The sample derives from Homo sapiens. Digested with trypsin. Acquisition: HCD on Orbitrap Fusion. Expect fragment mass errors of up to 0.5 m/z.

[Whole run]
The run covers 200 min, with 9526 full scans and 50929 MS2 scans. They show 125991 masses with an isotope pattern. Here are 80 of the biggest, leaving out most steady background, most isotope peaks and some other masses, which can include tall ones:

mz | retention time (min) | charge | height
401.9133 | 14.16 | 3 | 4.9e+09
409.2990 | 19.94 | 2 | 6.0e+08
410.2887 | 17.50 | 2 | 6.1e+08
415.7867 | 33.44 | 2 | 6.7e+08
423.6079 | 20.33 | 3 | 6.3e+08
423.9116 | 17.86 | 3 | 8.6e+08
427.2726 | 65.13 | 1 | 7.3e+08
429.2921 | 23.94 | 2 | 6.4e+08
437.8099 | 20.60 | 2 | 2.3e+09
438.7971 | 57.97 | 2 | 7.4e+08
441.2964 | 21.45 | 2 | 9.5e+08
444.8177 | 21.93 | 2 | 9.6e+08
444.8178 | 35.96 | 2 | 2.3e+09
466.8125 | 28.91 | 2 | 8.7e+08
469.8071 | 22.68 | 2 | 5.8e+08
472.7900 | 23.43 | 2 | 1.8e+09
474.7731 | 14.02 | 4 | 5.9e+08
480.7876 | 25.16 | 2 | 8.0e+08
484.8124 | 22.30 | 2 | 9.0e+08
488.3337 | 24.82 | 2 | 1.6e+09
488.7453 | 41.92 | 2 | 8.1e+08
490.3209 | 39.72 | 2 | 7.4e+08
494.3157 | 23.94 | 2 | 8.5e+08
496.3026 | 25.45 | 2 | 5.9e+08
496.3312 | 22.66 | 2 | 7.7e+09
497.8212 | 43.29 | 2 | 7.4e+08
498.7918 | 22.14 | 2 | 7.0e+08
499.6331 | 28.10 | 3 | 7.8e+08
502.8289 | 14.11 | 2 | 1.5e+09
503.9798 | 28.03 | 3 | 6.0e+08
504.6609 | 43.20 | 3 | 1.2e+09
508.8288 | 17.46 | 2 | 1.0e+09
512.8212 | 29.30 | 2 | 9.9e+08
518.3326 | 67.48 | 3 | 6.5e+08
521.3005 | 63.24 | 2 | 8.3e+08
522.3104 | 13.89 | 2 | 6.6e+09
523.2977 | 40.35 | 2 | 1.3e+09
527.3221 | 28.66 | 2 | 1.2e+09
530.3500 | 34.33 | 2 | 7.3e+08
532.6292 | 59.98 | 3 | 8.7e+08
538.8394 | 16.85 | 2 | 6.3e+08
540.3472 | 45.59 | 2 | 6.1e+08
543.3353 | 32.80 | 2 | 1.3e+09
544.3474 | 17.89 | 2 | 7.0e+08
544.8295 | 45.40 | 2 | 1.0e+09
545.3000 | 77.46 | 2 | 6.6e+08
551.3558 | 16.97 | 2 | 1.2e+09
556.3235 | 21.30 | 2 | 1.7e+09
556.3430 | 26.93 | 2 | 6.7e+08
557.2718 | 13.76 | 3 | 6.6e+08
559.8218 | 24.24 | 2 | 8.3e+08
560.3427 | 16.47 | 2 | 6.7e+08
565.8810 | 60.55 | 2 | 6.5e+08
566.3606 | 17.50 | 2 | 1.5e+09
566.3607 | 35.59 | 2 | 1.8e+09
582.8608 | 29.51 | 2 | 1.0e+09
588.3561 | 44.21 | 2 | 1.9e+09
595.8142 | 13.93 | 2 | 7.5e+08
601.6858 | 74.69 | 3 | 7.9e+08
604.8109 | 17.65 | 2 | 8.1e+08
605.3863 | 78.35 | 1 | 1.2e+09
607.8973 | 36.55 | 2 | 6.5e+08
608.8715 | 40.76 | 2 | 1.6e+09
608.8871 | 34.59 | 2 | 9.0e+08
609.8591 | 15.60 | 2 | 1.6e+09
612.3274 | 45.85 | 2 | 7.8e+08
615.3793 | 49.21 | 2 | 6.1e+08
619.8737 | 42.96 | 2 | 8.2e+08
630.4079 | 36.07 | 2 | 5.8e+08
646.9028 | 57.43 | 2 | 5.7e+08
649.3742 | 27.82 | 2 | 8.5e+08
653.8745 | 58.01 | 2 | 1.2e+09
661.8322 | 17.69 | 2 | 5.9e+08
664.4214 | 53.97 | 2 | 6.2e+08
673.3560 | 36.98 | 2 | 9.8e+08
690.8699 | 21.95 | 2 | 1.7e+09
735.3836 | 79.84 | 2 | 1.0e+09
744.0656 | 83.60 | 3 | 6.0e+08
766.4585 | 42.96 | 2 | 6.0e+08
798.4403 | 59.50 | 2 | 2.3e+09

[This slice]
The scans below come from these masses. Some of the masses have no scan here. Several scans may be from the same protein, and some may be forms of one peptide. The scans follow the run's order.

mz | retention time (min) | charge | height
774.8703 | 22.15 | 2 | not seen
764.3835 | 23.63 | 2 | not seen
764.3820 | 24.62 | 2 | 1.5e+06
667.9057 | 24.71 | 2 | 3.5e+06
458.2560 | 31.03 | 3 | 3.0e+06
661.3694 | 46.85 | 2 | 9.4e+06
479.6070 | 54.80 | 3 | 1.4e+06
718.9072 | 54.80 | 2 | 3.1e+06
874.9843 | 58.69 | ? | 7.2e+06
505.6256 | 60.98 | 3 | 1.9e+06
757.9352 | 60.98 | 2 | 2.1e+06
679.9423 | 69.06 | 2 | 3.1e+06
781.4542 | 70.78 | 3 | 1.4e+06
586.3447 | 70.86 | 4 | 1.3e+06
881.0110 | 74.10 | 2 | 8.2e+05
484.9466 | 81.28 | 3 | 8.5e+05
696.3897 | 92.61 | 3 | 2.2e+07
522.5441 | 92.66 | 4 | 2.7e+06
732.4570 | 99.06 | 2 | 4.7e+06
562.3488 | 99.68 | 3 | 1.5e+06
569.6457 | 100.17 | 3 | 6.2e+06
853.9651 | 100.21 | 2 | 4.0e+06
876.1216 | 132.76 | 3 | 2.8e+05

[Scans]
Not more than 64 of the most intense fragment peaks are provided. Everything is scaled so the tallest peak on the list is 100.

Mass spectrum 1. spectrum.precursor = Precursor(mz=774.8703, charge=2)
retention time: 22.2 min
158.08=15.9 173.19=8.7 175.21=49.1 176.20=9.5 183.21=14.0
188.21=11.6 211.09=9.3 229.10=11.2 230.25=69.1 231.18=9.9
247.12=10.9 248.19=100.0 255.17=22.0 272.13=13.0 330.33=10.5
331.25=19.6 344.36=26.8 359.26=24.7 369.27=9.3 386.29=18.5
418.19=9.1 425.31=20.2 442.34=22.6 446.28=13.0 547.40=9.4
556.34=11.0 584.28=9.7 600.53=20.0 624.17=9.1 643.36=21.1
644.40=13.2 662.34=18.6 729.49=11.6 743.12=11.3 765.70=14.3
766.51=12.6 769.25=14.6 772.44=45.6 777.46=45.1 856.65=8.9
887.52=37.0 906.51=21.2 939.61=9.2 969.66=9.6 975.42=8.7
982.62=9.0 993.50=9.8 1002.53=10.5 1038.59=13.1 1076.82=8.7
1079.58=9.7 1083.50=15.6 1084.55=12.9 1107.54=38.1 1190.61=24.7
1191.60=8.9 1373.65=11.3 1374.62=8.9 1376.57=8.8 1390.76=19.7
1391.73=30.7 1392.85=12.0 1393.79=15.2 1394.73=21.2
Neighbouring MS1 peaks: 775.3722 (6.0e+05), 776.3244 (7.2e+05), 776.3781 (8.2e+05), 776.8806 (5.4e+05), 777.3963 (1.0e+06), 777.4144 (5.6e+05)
Candidate sequences:
#1 [+229.1629]-ESTDDESNPLGR (confidence 99%)
Protein: E3 ubiquitin-protein ligase TRIP12 (TRIP12, Q14669)
Fragment annotation: 175.21 is y1, 331.25 is a1, 359.26 is b1, 425.31 is y4-NH3, 442.34 is y4, 446.28 is b2, 547.40 is b3, 556.34 is y5, 643.36 is y6, 662.34 is b4, 772.44 is y7, 777.46 is b5, 887.52 is y8, 906.51 is b6, 975.42 is b7-H2O, 993.50 is b7, 1002.53 is y9, 1079.58 is a8, 1107.54 is b8, 1190.61 is y11, 1191.60 is y11 M+1

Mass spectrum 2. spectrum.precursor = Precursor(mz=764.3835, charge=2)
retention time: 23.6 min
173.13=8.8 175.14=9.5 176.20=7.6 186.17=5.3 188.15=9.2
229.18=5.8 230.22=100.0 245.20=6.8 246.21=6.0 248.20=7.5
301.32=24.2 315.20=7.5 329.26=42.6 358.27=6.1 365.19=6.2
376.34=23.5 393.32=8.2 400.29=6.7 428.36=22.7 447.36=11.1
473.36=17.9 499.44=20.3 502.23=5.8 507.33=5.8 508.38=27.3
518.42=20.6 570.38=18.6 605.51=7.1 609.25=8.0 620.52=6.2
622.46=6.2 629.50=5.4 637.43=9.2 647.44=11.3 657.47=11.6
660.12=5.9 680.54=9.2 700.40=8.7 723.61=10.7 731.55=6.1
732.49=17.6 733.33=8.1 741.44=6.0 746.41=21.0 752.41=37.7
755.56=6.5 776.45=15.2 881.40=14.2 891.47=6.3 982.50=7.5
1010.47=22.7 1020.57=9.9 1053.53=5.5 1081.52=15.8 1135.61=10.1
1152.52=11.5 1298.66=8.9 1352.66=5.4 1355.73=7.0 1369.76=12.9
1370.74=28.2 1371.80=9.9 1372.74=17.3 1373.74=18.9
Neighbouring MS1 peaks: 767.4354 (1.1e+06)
Candidate sequences:
#1 [+229.1629]-YDEDEEAAK[+229.1629] (confidence 99%)
Protein: Glycogen [starch] synthase, muscle (GYS1, P13807)
Fragment annotation: 315.20 is y4-H2O++, 358.27 is y1-H2O, 365.19 is a1, 376.34 is y1, 393.32 is b1, 447.36 is y2, 508.38 is b2, 518.42 is y3, 609.25 is a3, 629.50 is y4-H2O, 637.43 is b3, 647.44 is y4, 752.41 is b4, 755.56 is parent-H2O++, 776.45 is y5, 881.40 is b5, 891.47 is y6, 982.50 is a6, 1010.47 is b6, 1020.57 is y7, 1053.53 is a7, 1081.52 is b7, 1135.61 is y8, 1152.52 is b8

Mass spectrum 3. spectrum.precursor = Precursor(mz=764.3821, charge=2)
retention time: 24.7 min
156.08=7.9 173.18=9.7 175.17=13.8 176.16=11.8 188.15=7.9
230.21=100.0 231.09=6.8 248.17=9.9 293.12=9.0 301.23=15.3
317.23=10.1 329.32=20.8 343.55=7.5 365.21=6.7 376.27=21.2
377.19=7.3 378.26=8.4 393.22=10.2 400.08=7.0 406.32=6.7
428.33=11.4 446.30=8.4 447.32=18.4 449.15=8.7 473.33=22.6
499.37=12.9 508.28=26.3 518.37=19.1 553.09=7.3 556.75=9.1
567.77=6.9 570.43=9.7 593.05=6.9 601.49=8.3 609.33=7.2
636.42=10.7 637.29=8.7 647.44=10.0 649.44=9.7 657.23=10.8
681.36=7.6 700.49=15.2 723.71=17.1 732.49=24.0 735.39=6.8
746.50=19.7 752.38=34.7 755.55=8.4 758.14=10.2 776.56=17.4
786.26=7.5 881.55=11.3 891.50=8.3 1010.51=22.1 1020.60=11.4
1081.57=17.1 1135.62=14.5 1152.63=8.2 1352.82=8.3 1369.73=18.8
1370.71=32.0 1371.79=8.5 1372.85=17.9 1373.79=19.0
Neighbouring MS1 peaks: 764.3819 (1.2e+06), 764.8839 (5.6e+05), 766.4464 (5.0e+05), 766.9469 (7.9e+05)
Same precursor as scan 2. Shared peaks include that scan's y1, y2, y3, y4, y5, y6, y7 and y8.
Candidate sequences:
#1 [+229.1629]-YDEDEEAAK[+229.1629] (confidence 99%)
Protein: Glycogen [starch] synthase, muscle (GYS1, P13807)
Fragment annotation: 365.21 is a1, 376.27 is y1, 377.19 is y1 M+1, 393.22 is b1, 446.30 is y6++, 447.32 is y2, 508.28 is b2, 518.37 is y3, 609.33 is a3, 647.44 is y4, 735.39 is b4-NH3, 752.38 is b4, 755.55 is parent-H2O++, 776.56 is y5, 881.55 is b5, 891.50 is y6, 1010.51 is b6, 1020.60 is y7, 1081.57 is b7, 1135.62 is y8, 1152.63 is b8

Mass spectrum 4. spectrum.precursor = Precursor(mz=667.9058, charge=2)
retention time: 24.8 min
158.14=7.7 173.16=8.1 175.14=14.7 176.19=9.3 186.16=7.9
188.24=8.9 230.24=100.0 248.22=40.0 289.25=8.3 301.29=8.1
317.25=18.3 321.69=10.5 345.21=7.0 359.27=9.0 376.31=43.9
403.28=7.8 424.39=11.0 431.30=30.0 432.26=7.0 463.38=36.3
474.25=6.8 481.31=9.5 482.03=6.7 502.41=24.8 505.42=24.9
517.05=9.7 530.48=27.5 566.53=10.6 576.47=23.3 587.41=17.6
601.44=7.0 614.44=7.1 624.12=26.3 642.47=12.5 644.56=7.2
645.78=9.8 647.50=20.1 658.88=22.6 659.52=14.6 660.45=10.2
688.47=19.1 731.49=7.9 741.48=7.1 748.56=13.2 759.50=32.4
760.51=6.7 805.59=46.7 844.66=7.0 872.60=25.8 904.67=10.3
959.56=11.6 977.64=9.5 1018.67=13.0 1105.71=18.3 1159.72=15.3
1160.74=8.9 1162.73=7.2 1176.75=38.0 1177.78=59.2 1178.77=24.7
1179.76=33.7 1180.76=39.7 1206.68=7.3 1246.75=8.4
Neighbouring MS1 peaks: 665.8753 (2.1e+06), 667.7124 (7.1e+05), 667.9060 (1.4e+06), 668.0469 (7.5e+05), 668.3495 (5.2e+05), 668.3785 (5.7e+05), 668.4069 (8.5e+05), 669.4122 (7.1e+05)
Candidate sequences:
#1 [+229.1629]-SNVGTAISK[+229.1629] (confidence 99%)
Protein: Tumor protein D53 (TPD52L1, Q16890)
Fragment annotation: 289.25 is a1, 317.25 is b1, 359.27 is y1-NH3, 376.31 is y1, 431.30 is b2, 432.26 is b2 M+1, 463.38 is y2, 502.41 is a3, 530.48 is b3, 576.47 is y3, 587.41 is b4, 647.50 is y4, 658.88 is parent-H2O++, 688.47 is b5, 741.48 is b6-H2O, 748.56 is y5, 759.50 is b6, 760.51 is b6 M+1, 805.59 is y6, 844.66 is a7, 872.60 is b7, 904.67 is y7, 959.56 is b8, 1018.67 is y8

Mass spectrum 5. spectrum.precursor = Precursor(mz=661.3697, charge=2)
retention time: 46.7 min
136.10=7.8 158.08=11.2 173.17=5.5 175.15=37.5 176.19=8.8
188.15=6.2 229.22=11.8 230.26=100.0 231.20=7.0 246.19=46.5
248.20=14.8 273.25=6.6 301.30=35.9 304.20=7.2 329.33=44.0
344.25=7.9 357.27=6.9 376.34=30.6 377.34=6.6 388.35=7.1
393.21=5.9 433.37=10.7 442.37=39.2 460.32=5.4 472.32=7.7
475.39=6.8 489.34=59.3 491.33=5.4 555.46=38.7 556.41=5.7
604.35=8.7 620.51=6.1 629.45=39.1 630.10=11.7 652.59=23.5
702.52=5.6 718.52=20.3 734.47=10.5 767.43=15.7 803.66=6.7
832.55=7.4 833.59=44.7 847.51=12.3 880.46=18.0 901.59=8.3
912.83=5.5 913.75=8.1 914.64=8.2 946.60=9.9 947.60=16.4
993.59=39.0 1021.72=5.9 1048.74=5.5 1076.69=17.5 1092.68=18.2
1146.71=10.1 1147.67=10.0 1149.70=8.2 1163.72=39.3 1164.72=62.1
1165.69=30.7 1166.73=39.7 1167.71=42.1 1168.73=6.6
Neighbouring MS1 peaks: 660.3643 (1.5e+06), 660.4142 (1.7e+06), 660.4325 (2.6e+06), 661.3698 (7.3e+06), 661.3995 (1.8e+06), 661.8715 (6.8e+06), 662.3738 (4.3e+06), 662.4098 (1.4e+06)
Candidate sequences:
#1 [+229.1629]-VLIYDNEAR (confidence 99%)
Protein: Citron Rho-interacting kinase (CIT, O14578)
Fragment annotation: 136.10 is Y immonium, 158.08 is y1-NH3, 175.15 is y1, 229.22 is y2-NH3, 246.19 is y2, 301.30 is a1, 329.33 is b1, 357.27 is y3-H2O, 442.37 is b2, 472.32 is y4-NH3, 489.34 is y4, 555.46 is b3, 556.41 is b3 M+1, 604.35 is y5, 652.59 is parent-H2O++, 718.52 is b4, 767.43 is y6, 833.59 is b5, 880.46 is y7, 947.60 is b6, 993.59 is y8, 1048.74 is a7, 1076.69 is b7

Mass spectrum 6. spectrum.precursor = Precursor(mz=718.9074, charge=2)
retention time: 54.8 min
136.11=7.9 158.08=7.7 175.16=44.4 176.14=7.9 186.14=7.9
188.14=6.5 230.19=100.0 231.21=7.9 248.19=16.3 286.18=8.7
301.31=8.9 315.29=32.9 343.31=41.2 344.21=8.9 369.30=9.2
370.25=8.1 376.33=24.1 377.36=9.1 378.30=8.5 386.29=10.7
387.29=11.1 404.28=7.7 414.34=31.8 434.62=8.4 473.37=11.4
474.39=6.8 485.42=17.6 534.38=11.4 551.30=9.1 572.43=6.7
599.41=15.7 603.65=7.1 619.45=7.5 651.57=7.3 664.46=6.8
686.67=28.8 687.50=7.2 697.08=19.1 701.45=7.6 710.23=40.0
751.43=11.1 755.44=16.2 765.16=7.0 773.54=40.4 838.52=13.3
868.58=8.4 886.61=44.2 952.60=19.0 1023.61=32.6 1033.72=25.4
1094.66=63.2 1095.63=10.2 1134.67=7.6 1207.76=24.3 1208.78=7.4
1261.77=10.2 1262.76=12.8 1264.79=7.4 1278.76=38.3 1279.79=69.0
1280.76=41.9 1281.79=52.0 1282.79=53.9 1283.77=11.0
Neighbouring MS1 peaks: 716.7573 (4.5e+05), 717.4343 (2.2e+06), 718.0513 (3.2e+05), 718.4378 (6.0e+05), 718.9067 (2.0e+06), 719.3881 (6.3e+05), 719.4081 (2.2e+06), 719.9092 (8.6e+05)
Candidate sequences:
#1 [+229.1629]-LAANSSLFTQR (confidence 99%)
Protein: Citron Rho-interacting kinase (CIT, O14578)
Fragment annotation: 158.08 is y1-NH3, 175.16 is y1, 286.18 is y2-NH3, 315.29 is a1, 343.31 is b1, 376.33 is y6++, 386.29 is a2 or y3-H2O, 387.29 is y3-NH3, 404.28 is y3, 414.34 is b2, 485.42 is b3, 534.38 is y4-NH3, 551.30 is y4, 599.41 is b4, 664.46 is y5, 710.23 is parent-H2O++, 751.43 is y6, 755.44 is b6-H2O, 773.54 is b6, 838.52 is y7, 868.58 is b7-H2O, 886.61 is b7, 952.60 is y8, 1023.61 is y9, 1033.72 is b8, 1094.66 is y10, 1095.63 is y10 M+1, 1134.67 is b9, 1262.76 is b10

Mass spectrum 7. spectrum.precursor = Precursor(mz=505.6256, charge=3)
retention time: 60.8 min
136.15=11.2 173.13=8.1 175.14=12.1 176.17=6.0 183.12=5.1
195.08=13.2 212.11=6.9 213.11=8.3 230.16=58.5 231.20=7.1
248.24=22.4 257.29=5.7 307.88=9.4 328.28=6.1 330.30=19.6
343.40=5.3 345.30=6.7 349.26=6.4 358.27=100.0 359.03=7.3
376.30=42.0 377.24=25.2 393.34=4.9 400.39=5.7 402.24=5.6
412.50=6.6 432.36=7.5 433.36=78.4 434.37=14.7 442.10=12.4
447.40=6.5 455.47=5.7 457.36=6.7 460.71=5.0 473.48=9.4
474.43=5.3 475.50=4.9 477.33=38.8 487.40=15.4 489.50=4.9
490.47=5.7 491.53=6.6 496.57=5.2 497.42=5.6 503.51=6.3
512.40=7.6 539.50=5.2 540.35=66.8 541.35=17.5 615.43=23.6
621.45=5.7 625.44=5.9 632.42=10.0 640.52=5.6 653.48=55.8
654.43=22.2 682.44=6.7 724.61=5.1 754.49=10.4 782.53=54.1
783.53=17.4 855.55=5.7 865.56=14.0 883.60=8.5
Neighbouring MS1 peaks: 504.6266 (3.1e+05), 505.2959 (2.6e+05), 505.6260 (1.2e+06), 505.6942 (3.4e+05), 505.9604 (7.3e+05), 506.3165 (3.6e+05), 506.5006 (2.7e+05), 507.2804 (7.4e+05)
Candidate sequences:
#1 [+229.1629]-FYLETQAGK[+229.1629] (confidence 99%)
Protein: Citron Rho-interacting kinase (CIT, O14578)
Fragment annotation: 136.15 is Y immonium, 349.26 is a1, 358.27 is y1-H2O, 376.30 is y1, 433.36 is y2, 434.37 is y2 M+1, 442.10 is b5++, 487.40 is y3-NH3, 512.40 is a2, 540.35 is b2, 541.35 is b2 M+1, 615.43 is y4-NH3, 625.44 is a3, 632.42 is y4, 653.48 is b3, 654.43 is b3 M+1, 782.53 is b4, 783.53 is b4 M+1, 865.56 is b5-H2O, 883.60 is b5

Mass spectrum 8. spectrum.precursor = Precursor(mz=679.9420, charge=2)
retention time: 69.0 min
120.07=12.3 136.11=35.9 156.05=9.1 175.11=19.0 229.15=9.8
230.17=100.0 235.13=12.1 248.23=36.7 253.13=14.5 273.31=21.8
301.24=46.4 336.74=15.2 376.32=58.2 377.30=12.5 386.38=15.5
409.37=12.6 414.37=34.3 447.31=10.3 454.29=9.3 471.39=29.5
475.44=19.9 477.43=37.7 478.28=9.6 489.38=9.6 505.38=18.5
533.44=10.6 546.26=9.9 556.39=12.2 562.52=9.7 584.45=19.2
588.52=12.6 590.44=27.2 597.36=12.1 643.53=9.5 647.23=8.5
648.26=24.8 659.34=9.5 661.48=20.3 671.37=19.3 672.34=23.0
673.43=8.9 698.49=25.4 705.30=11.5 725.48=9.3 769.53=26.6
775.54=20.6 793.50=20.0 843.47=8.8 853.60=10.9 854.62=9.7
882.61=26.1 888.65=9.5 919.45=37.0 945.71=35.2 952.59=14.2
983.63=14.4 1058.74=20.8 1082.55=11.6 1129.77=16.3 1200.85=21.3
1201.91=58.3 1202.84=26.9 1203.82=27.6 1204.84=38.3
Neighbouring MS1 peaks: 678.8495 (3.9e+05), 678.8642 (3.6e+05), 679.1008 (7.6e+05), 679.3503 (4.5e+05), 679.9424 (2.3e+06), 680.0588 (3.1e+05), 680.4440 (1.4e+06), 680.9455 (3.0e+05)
Candidate sequences:
#1 [+229.1629]-ALGLNALTK[+229.1629] (confidence 99%)
Protein: Sideroflexin-1 (SFXN1, Q9H9B4)
Fragment annotation: 273.31 is a1, 301.24 is b1, 376.32 is y1, 377.30 is y1 M+1, 386.38 is a2, 414.37 is b2, 471.39 is b3, 477.43 is y2, 478.28 is y2 M+1, 584.45 is b4, 590.44 is y3, 643.53 is y4-H2O, 661.48 is y4, 698.49 is b5, 769.53 is b6, 775.54 is y5, 882.61 is b7, 888.65 is y6, 945.71 is y7, 983.63 is b8, 1058.74 is y8

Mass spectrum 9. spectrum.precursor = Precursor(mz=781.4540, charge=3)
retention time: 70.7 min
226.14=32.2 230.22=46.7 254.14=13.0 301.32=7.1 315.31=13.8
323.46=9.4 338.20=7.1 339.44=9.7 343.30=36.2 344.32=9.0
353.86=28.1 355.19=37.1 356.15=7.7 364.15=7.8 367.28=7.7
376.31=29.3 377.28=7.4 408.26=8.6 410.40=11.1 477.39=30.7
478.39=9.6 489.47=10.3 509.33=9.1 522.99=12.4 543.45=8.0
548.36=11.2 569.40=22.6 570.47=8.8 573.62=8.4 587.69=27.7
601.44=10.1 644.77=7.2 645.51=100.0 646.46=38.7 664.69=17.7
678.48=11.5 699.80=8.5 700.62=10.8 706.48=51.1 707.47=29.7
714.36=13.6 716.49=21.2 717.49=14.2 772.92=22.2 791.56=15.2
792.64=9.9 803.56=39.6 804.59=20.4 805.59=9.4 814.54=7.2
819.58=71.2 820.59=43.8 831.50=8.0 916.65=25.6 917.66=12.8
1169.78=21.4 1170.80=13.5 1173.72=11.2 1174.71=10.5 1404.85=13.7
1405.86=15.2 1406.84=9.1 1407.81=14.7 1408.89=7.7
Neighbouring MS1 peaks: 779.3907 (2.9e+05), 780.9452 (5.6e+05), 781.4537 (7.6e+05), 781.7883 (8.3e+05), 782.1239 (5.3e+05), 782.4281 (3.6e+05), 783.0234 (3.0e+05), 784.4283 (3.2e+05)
Candidate sequences:
#1 [+229.1629]-IPEHLPQEPGVLSAPATK[+229.1629] (confidence 99%)
Protein: AF4/FMR2 family member 3 (AFF3, P51826)
Fragment annotation: 315.31 is a1, 323.46 is y4++, 343.30 is b1, 353.86 is b4++, 376.31 is y1, 377.28 is y1 M+1, 410.40 is b5++, 477.39 is y2, 478.39 is y2 M+1, 522.99 is b7++, 548.36 is y3, 569.40 is b3, 570.47 is b3 M+1, 587.69 is b8++, 645.51 is y4, 646.46 is y4 M+1, 664.69 is b10++, 678.48 is a4, 706.48 is b4, 707.47 is b4 M+1, 714.36 is y12++ or b11++, 716.49 is y5, 791.56 is a5, 803.56 is y6, 804.59 is y6 M+1, 819.58 is b5, 820.59 is b5 M+1, 916.65 is y7 or b6, 1169.78 is y10, 1170.80 is y10 M+1, 1173.72 is b8

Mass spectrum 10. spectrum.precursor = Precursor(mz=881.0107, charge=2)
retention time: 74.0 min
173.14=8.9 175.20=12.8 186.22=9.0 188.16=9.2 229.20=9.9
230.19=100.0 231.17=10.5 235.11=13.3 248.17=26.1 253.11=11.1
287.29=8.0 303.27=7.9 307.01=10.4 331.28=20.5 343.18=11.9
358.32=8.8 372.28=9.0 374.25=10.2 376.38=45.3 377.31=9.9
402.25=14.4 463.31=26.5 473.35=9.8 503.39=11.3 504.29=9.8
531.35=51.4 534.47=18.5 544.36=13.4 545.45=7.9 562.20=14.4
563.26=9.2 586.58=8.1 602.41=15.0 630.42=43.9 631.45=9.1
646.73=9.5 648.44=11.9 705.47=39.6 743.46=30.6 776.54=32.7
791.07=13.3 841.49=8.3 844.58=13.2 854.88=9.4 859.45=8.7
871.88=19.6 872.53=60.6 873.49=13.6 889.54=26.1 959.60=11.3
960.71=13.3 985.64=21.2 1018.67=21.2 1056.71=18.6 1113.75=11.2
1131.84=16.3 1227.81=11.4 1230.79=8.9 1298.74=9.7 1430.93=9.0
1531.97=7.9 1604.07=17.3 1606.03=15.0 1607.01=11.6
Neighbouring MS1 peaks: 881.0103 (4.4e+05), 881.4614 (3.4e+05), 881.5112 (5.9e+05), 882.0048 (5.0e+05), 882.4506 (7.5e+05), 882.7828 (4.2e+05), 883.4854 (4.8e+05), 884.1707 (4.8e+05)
Candidate sequences:
#1 [+229.1629]-TGLELEIEDK[+229.1629]R (confidence 98%)
Protein: Anoctamin-5 (ANO5, Q75V66)
Fragment annotation: 175.20 is y1, 303.27 is a1, 331.28 is b1, 473.35 is a3, 602.41 is a4, 630.42 is b4, 631.45 is b4 M+1, 743.46 is b5, 776.54 is y4, 844.58 is a6, 871.88 is parent-H2O++, 889.54 is y5, 985.64 is b7, 1018.67 is y6, 1113.75 is y7-H2O, 1131.84 is y7, 1430.93 is y10

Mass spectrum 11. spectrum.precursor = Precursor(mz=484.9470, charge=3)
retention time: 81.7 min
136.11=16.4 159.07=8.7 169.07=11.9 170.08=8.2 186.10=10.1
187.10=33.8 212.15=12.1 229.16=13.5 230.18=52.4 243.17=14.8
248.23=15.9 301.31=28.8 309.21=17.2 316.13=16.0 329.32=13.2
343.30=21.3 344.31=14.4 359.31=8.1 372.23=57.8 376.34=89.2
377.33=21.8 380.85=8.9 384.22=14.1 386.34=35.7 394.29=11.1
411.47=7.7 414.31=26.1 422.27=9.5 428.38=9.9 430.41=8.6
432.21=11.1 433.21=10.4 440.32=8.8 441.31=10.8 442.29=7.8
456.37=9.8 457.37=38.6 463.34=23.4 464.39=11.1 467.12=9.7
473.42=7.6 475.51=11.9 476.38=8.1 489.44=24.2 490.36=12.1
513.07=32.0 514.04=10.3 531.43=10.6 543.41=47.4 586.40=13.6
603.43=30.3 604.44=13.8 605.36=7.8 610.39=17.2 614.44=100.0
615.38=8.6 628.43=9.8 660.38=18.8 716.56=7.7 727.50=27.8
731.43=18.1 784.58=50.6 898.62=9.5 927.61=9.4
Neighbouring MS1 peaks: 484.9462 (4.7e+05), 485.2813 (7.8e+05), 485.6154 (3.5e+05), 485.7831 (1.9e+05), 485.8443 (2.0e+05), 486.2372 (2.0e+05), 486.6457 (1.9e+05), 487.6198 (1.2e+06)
Candidate sequences:
#1 [+42.0106]-SGELPPNINIK[+229.1629] (confidence 99%)
Protein: Sideroflexin-1 (SFXN1, Q9H9B4)
Fragment annotation: 159.07 is a2, 169.07 is b2-H2O, 187.10 is b2, 316.13 is b3, 376.34 is y1, 377.33 is y1 M+1, 489.44 is y2, 513.07 is y7++, 586.40 is y3-NH3, 603.43 is y3, 604.44 is y3 M+1, 716.56 is y4, 927.61 is y6

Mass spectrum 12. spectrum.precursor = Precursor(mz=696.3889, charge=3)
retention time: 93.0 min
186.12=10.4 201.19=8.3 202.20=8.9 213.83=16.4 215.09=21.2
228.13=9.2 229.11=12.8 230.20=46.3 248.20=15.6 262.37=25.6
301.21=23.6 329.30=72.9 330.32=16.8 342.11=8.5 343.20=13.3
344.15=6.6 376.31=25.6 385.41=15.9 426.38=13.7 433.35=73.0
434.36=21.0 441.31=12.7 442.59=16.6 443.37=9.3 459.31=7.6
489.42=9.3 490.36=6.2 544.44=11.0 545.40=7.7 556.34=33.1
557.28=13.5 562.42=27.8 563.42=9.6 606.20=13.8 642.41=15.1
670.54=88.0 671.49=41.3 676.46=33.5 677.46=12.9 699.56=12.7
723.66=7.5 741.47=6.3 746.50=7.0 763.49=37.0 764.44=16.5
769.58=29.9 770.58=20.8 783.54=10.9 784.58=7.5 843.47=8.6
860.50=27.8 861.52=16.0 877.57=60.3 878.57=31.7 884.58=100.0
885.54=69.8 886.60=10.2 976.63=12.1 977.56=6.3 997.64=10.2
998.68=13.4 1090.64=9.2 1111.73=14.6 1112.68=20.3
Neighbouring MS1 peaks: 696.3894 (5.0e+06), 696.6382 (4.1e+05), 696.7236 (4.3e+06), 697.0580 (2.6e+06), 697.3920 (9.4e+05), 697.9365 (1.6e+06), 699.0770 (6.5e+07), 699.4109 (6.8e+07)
Candidate sequences:
#1 [+229.1629]-VPPFVDLNVNSNEGK[+229.1629] (confidence 99%)
Protein: ATP-dependent RNA helicase DDX18 (DDX18, Q9NVP1)
Fragment annotation: 329.30 is b1, 376.31 is y1, 426.38 is b2, 433.35 is y2, 434.36 is y2 M+1, 544.44 is y3-H2O, 556.34 is b8++, 562.42 is y3, 563.42 is y3 M+1, 606.20 is b9++, 670.54 is b4, 671.49 is b4 M+1, 676.46 is y4, 677.46 is y4 M+1, 741.47 is a5, 746.50 is y5-NH3, 763.49 is y5, 764.44 is y5 M+1, 769.58 is b5, 860.50 is y6-NH3, 861.52 is y6-NH3 M+1, 877.57 is y6, 878.57 is y6 M+1, 884.58 is b6, 885.54 is b6 M+1, 976.63 is y7, 977.56 is y7 M+1, 997.64 is b7, 1090.64 is y8, 1111.73 is b8

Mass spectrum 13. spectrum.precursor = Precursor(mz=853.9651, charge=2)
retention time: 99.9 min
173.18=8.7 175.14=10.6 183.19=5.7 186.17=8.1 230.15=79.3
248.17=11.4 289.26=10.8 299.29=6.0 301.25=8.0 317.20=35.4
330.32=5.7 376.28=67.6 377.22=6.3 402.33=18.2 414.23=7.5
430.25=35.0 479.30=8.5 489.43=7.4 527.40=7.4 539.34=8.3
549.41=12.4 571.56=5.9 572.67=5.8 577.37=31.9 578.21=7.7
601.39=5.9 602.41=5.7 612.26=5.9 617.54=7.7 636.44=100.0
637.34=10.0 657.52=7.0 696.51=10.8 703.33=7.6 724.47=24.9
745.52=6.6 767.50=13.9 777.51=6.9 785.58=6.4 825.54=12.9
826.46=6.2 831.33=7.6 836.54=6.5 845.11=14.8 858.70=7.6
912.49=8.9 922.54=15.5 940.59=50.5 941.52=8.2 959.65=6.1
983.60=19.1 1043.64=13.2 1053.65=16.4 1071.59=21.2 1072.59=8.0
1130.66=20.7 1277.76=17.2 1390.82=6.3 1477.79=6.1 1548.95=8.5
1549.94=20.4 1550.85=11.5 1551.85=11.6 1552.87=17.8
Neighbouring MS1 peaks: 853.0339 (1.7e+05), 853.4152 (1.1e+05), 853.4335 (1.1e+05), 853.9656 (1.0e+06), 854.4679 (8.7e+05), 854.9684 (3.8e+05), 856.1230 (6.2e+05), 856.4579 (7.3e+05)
Candidate sequences:
#1 [+229.1629]-SIFFESMPYK[+229.1629] (confidence 99%)
Protein: Serine hydroxymethyltransferase, mitochondrial (SHMT2, P34897) (or a close relative)
Fragment annotation: 289.26 is a1, 317.20 is b1, 376.28 is y1, 377.22 is y1 M+1, 402.33 is a2, 430.25 is b2, 539.34 is y2, 549.41 is a3, 577.37 is b3, 578.21 is b3 M+1, 636.44 is y3, 637.34 is y3 M+1, 696.51 is a4, 724.47 is b4, 767.50 is y4, 825.54 is a5, 836.54 is y5-H2O, 845.11 is parent-H2O++, 922.54 is b6-H2O, 940.59 is b6, 941.52 is b6 M+1, 983.60 is y6, 1053.65 is b7-H2O, 1071.59 is b7, 1072.59 is b7 M+1, 1130.66 is y7, 1277.76 is y8, 1390.82 is y9

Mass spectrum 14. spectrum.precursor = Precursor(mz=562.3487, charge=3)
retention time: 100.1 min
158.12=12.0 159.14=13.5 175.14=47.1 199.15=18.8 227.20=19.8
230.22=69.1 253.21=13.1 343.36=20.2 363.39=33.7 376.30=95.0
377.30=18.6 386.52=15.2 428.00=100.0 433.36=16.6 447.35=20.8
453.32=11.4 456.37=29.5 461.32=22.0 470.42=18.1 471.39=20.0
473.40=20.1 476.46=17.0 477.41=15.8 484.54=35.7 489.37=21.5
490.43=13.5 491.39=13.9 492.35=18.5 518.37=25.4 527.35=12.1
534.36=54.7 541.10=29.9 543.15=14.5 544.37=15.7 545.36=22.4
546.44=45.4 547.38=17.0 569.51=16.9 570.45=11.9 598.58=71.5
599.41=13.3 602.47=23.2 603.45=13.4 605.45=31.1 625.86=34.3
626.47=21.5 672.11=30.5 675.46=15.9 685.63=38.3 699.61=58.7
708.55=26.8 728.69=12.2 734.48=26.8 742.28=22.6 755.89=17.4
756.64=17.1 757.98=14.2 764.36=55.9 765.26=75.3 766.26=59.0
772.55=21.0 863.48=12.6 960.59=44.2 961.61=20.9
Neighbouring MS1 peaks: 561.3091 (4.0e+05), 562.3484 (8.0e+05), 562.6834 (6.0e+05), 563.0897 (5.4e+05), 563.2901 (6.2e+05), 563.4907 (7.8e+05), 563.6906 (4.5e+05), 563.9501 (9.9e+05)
Candidate sequences:
#1 [+229.1629]-LILRPEELGFLR (confidence 99%)
Protein: ATP-dependent RNA helicase DDX18 (DDX18, Q9NVP1)
Fragment annotation: 158.12 is y1-NH3, 175.14 is y1, 343.36 is b1, 363.39 is b4++, 456.37 is b2, 476.46 is b6++, 492.35 is y4, 541.10 is b7++, 569.51 is b3, 605.45 is y5, 625.86 is b9++, 672.11 is y11++, 699.61 is b10++, 708.55 is b4-NH3, 734.48 is y6, 863.48 is y7, 960.59 is y8, 961.61 is y8 M+1

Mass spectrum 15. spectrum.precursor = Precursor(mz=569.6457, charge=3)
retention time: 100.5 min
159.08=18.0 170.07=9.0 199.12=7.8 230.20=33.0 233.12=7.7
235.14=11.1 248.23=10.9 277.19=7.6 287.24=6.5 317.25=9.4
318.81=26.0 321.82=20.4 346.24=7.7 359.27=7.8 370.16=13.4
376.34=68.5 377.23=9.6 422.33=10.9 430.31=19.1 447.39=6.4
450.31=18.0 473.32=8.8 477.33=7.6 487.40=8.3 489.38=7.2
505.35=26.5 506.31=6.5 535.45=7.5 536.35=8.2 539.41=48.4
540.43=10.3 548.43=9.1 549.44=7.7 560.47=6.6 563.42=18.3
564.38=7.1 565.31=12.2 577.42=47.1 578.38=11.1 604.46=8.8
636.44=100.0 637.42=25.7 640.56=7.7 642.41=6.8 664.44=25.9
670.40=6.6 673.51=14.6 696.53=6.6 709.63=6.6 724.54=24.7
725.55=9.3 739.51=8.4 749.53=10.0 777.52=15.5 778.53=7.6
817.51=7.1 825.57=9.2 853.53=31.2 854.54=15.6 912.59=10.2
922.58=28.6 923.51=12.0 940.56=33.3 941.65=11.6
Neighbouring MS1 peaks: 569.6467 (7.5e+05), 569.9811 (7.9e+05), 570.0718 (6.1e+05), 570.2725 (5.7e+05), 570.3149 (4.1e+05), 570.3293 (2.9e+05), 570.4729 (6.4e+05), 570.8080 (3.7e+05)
The same neutral mass as scan 13, in a different charge state. Recurring here: that scan's b1, b2, b3, b4, b6, y1, y2 and y3.
Candidate sequences:
#1 [+229.1629]-SIFFESMPYK[+229.1629] (confidence 99%)
Protein: Serine hydroxymethyltransferase, mitochondrial (SHMT2, P34897) (or a close relative)
Fragment annotation: 317.25 is b1, 318.81 is y3++, 359.27 is y1-NH3, 376.34 is y1, 377.23 is y1 M+1, 430.31 is b2, 536.35 is b7++, 539.41 is y2, 540.43 is y2 M+1, 577.42 is b3, 578.38 is b3 M+1, 636.44 is y3, 637.42 is y3 M+1, 724.54 is b4, 725.55 is b4 M+1, 749.53 is y4-H2O, 853.53 is b5, 922.58 is b6-H2O, 923.51 is b6-H2O M+1, 940.56 is b6, 941.65 is b6 M+1

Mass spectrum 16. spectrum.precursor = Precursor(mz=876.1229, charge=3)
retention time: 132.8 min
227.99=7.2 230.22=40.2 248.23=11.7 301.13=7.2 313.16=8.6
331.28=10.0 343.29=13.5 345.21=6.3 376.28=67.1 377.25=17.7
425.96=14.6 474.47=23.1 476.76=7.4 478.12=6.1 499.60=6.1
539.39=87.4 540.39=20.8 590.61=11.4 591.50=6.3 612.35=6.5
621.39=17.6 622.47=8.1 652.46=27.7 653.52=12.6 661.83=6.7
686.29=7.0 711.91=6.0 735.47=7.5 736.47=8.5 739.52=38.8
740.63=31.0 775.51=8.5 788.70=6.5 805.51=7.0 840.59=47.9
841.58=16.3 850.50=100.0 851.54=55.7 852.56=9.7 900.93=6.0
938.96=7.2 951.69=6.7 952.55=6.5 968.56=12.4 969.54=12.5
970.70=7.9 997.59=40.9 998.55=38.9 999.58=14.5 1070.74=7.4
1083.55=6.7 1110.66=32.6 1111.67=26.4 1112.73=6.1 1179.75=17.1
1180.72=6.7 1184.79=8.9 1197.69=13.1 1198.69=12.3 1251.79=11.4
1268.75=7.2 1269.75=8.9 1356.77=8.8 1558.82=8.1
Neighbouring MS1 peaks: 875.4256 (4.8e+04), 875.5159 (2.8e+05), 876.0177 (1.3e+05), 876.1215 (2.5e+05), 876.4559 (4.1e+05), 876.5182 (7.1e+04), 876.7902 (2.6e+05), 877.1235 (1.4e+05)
Candidate sequences:
#1 [+229.1629]-LMFNDFLSASSDTQTSLYK[+229.1629] (confidence 99%)
Protein: Hydroxymethylglutaryl-CoA synthase, mitochondrial (HMGCS2, P54868)
Fragment annotation: 343.29 is b1, 376.28 is y1, 377.25 is y1 M+1, 425.96 is b5++, 474.47 is b2, 539.39 is y2, 540.39 is y2 M+1, 621.39 is b3, 622.47 is b3 M+1, 652.46 is y3, 653.52 is y3 M+1, 735.47 is b4, 739.52 is y4, 840.59 is y5, 841.58 is y5 M+1, 850.50 is b5, 851.54 is b5 M+1, 951.69 is y6-NH3, 968.56 is y6, 969.54 is a6, 997.59 is b6, 1110.66 is b7, 1111.67 is b7 M+1, 1179.75 is b8-H2O, 1184.79 is y8, 1197.69 is b8, 1198.69 is b8 M+1, 1268.75 is b9

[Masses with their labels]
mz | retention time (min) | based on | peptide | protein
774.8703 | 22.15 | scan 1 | [+229.1629]-ESTDDESNPLGR | TRIP12
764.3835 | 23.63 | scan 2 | [+229.1629]-YDEDEEAAK[+229.1629] | GYS1
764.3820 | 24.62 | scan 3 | [+229.1629]-YDEDEEAAK[+229.1629] | GYS1
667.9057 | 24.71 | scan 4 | [+229.1629]-SNVGTAISK[+229.1629] | TPD52L1
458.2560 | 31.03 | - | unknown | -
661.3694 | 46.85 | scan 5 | [+229.1629]-VLIYDNEAR | CIT
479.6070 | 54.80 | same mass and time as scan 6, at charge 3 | [+229.1629]-LAANSSLFTQR | CIT
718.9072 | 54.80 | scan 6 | [+229.1629]-LAANSSLFTQR | CIT
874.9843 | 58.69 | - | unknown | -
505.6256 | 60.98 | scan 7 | [+229.1629]-FYLETQAGK[+229.1629] | CIT
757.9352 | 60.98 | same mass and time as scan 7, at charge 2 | [+229.1629]-FYLETQAGK[+229.1629] | CIT
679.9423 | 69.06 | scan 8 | [+229.1629]-ALGLNALTK[+229.1629] | SFXN1
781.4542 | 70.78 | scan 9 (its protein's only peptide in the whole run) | [+229.1629]-IPEHLPQEPGVLSAPATK[+229.1629] | AFF3 (rests on one peptide)
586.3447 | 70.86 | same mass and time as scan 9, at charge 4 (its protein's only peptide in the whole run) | [+229.1629]-IPEHLPQEPGVLSAPATK[+229.1629] | AFF3 (rests on one peptide)
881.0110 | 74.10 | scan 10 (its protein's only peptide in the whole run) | [+229.1629]-TGLELEIEDK[+229.1629]R | ANO5 (rests on one peptide)
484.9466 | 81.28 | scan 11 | [+42.0106]-SGELPPNINIK[+229.1629] | SFXN1
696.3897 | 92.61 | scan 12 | [+229.1629]-VPPFVDLNVNSNEGK[+229.1629] | DDX18
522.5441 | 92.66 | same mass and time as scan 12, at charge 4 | [+229.1629]-VPPFVDLNVNSNEGK[+229.1629] | DDX18
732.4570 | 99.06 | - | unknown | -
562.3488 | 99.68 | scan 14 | [+229.1629]-LILRPEELGFLR | DDX18
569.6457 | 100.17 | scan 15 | [+229.1629]-SIFFESMPYK[+229.1629] | SHMT2 (or a close relative)
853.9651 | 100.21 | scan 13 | [+229.1629]-SIFFESMPYK[+229.1629] | SHMT2 (or a close relative)
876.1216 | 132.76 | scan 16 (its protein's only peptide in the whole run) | [+229.1629]-LMFNDFLSASSDTQTSLYK[+229.1629] | HMGCS2 (rests on one peptide)

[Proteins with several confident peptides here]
- Scans 5, 6 and 7: 3 peptides of Citron Rho-interacting kinase (CIT, O14578). These scans cover residues 790-800, 817-825 and 1475-1483 of its 2027 residues.
- Scans 8 and 11: 2 peptides of Sideroflexin-1 (SFXN1, Q9H9B4). These scans cover residues 2-12 and 162-170 of its 322 residues.
- Scans 12 and 14: 2 peptides of ATP-dependent RNA helicase DDX18 (DDX18, Q9NVP1). These scans cover residues 528-539 and 617-631 of its 670 residues.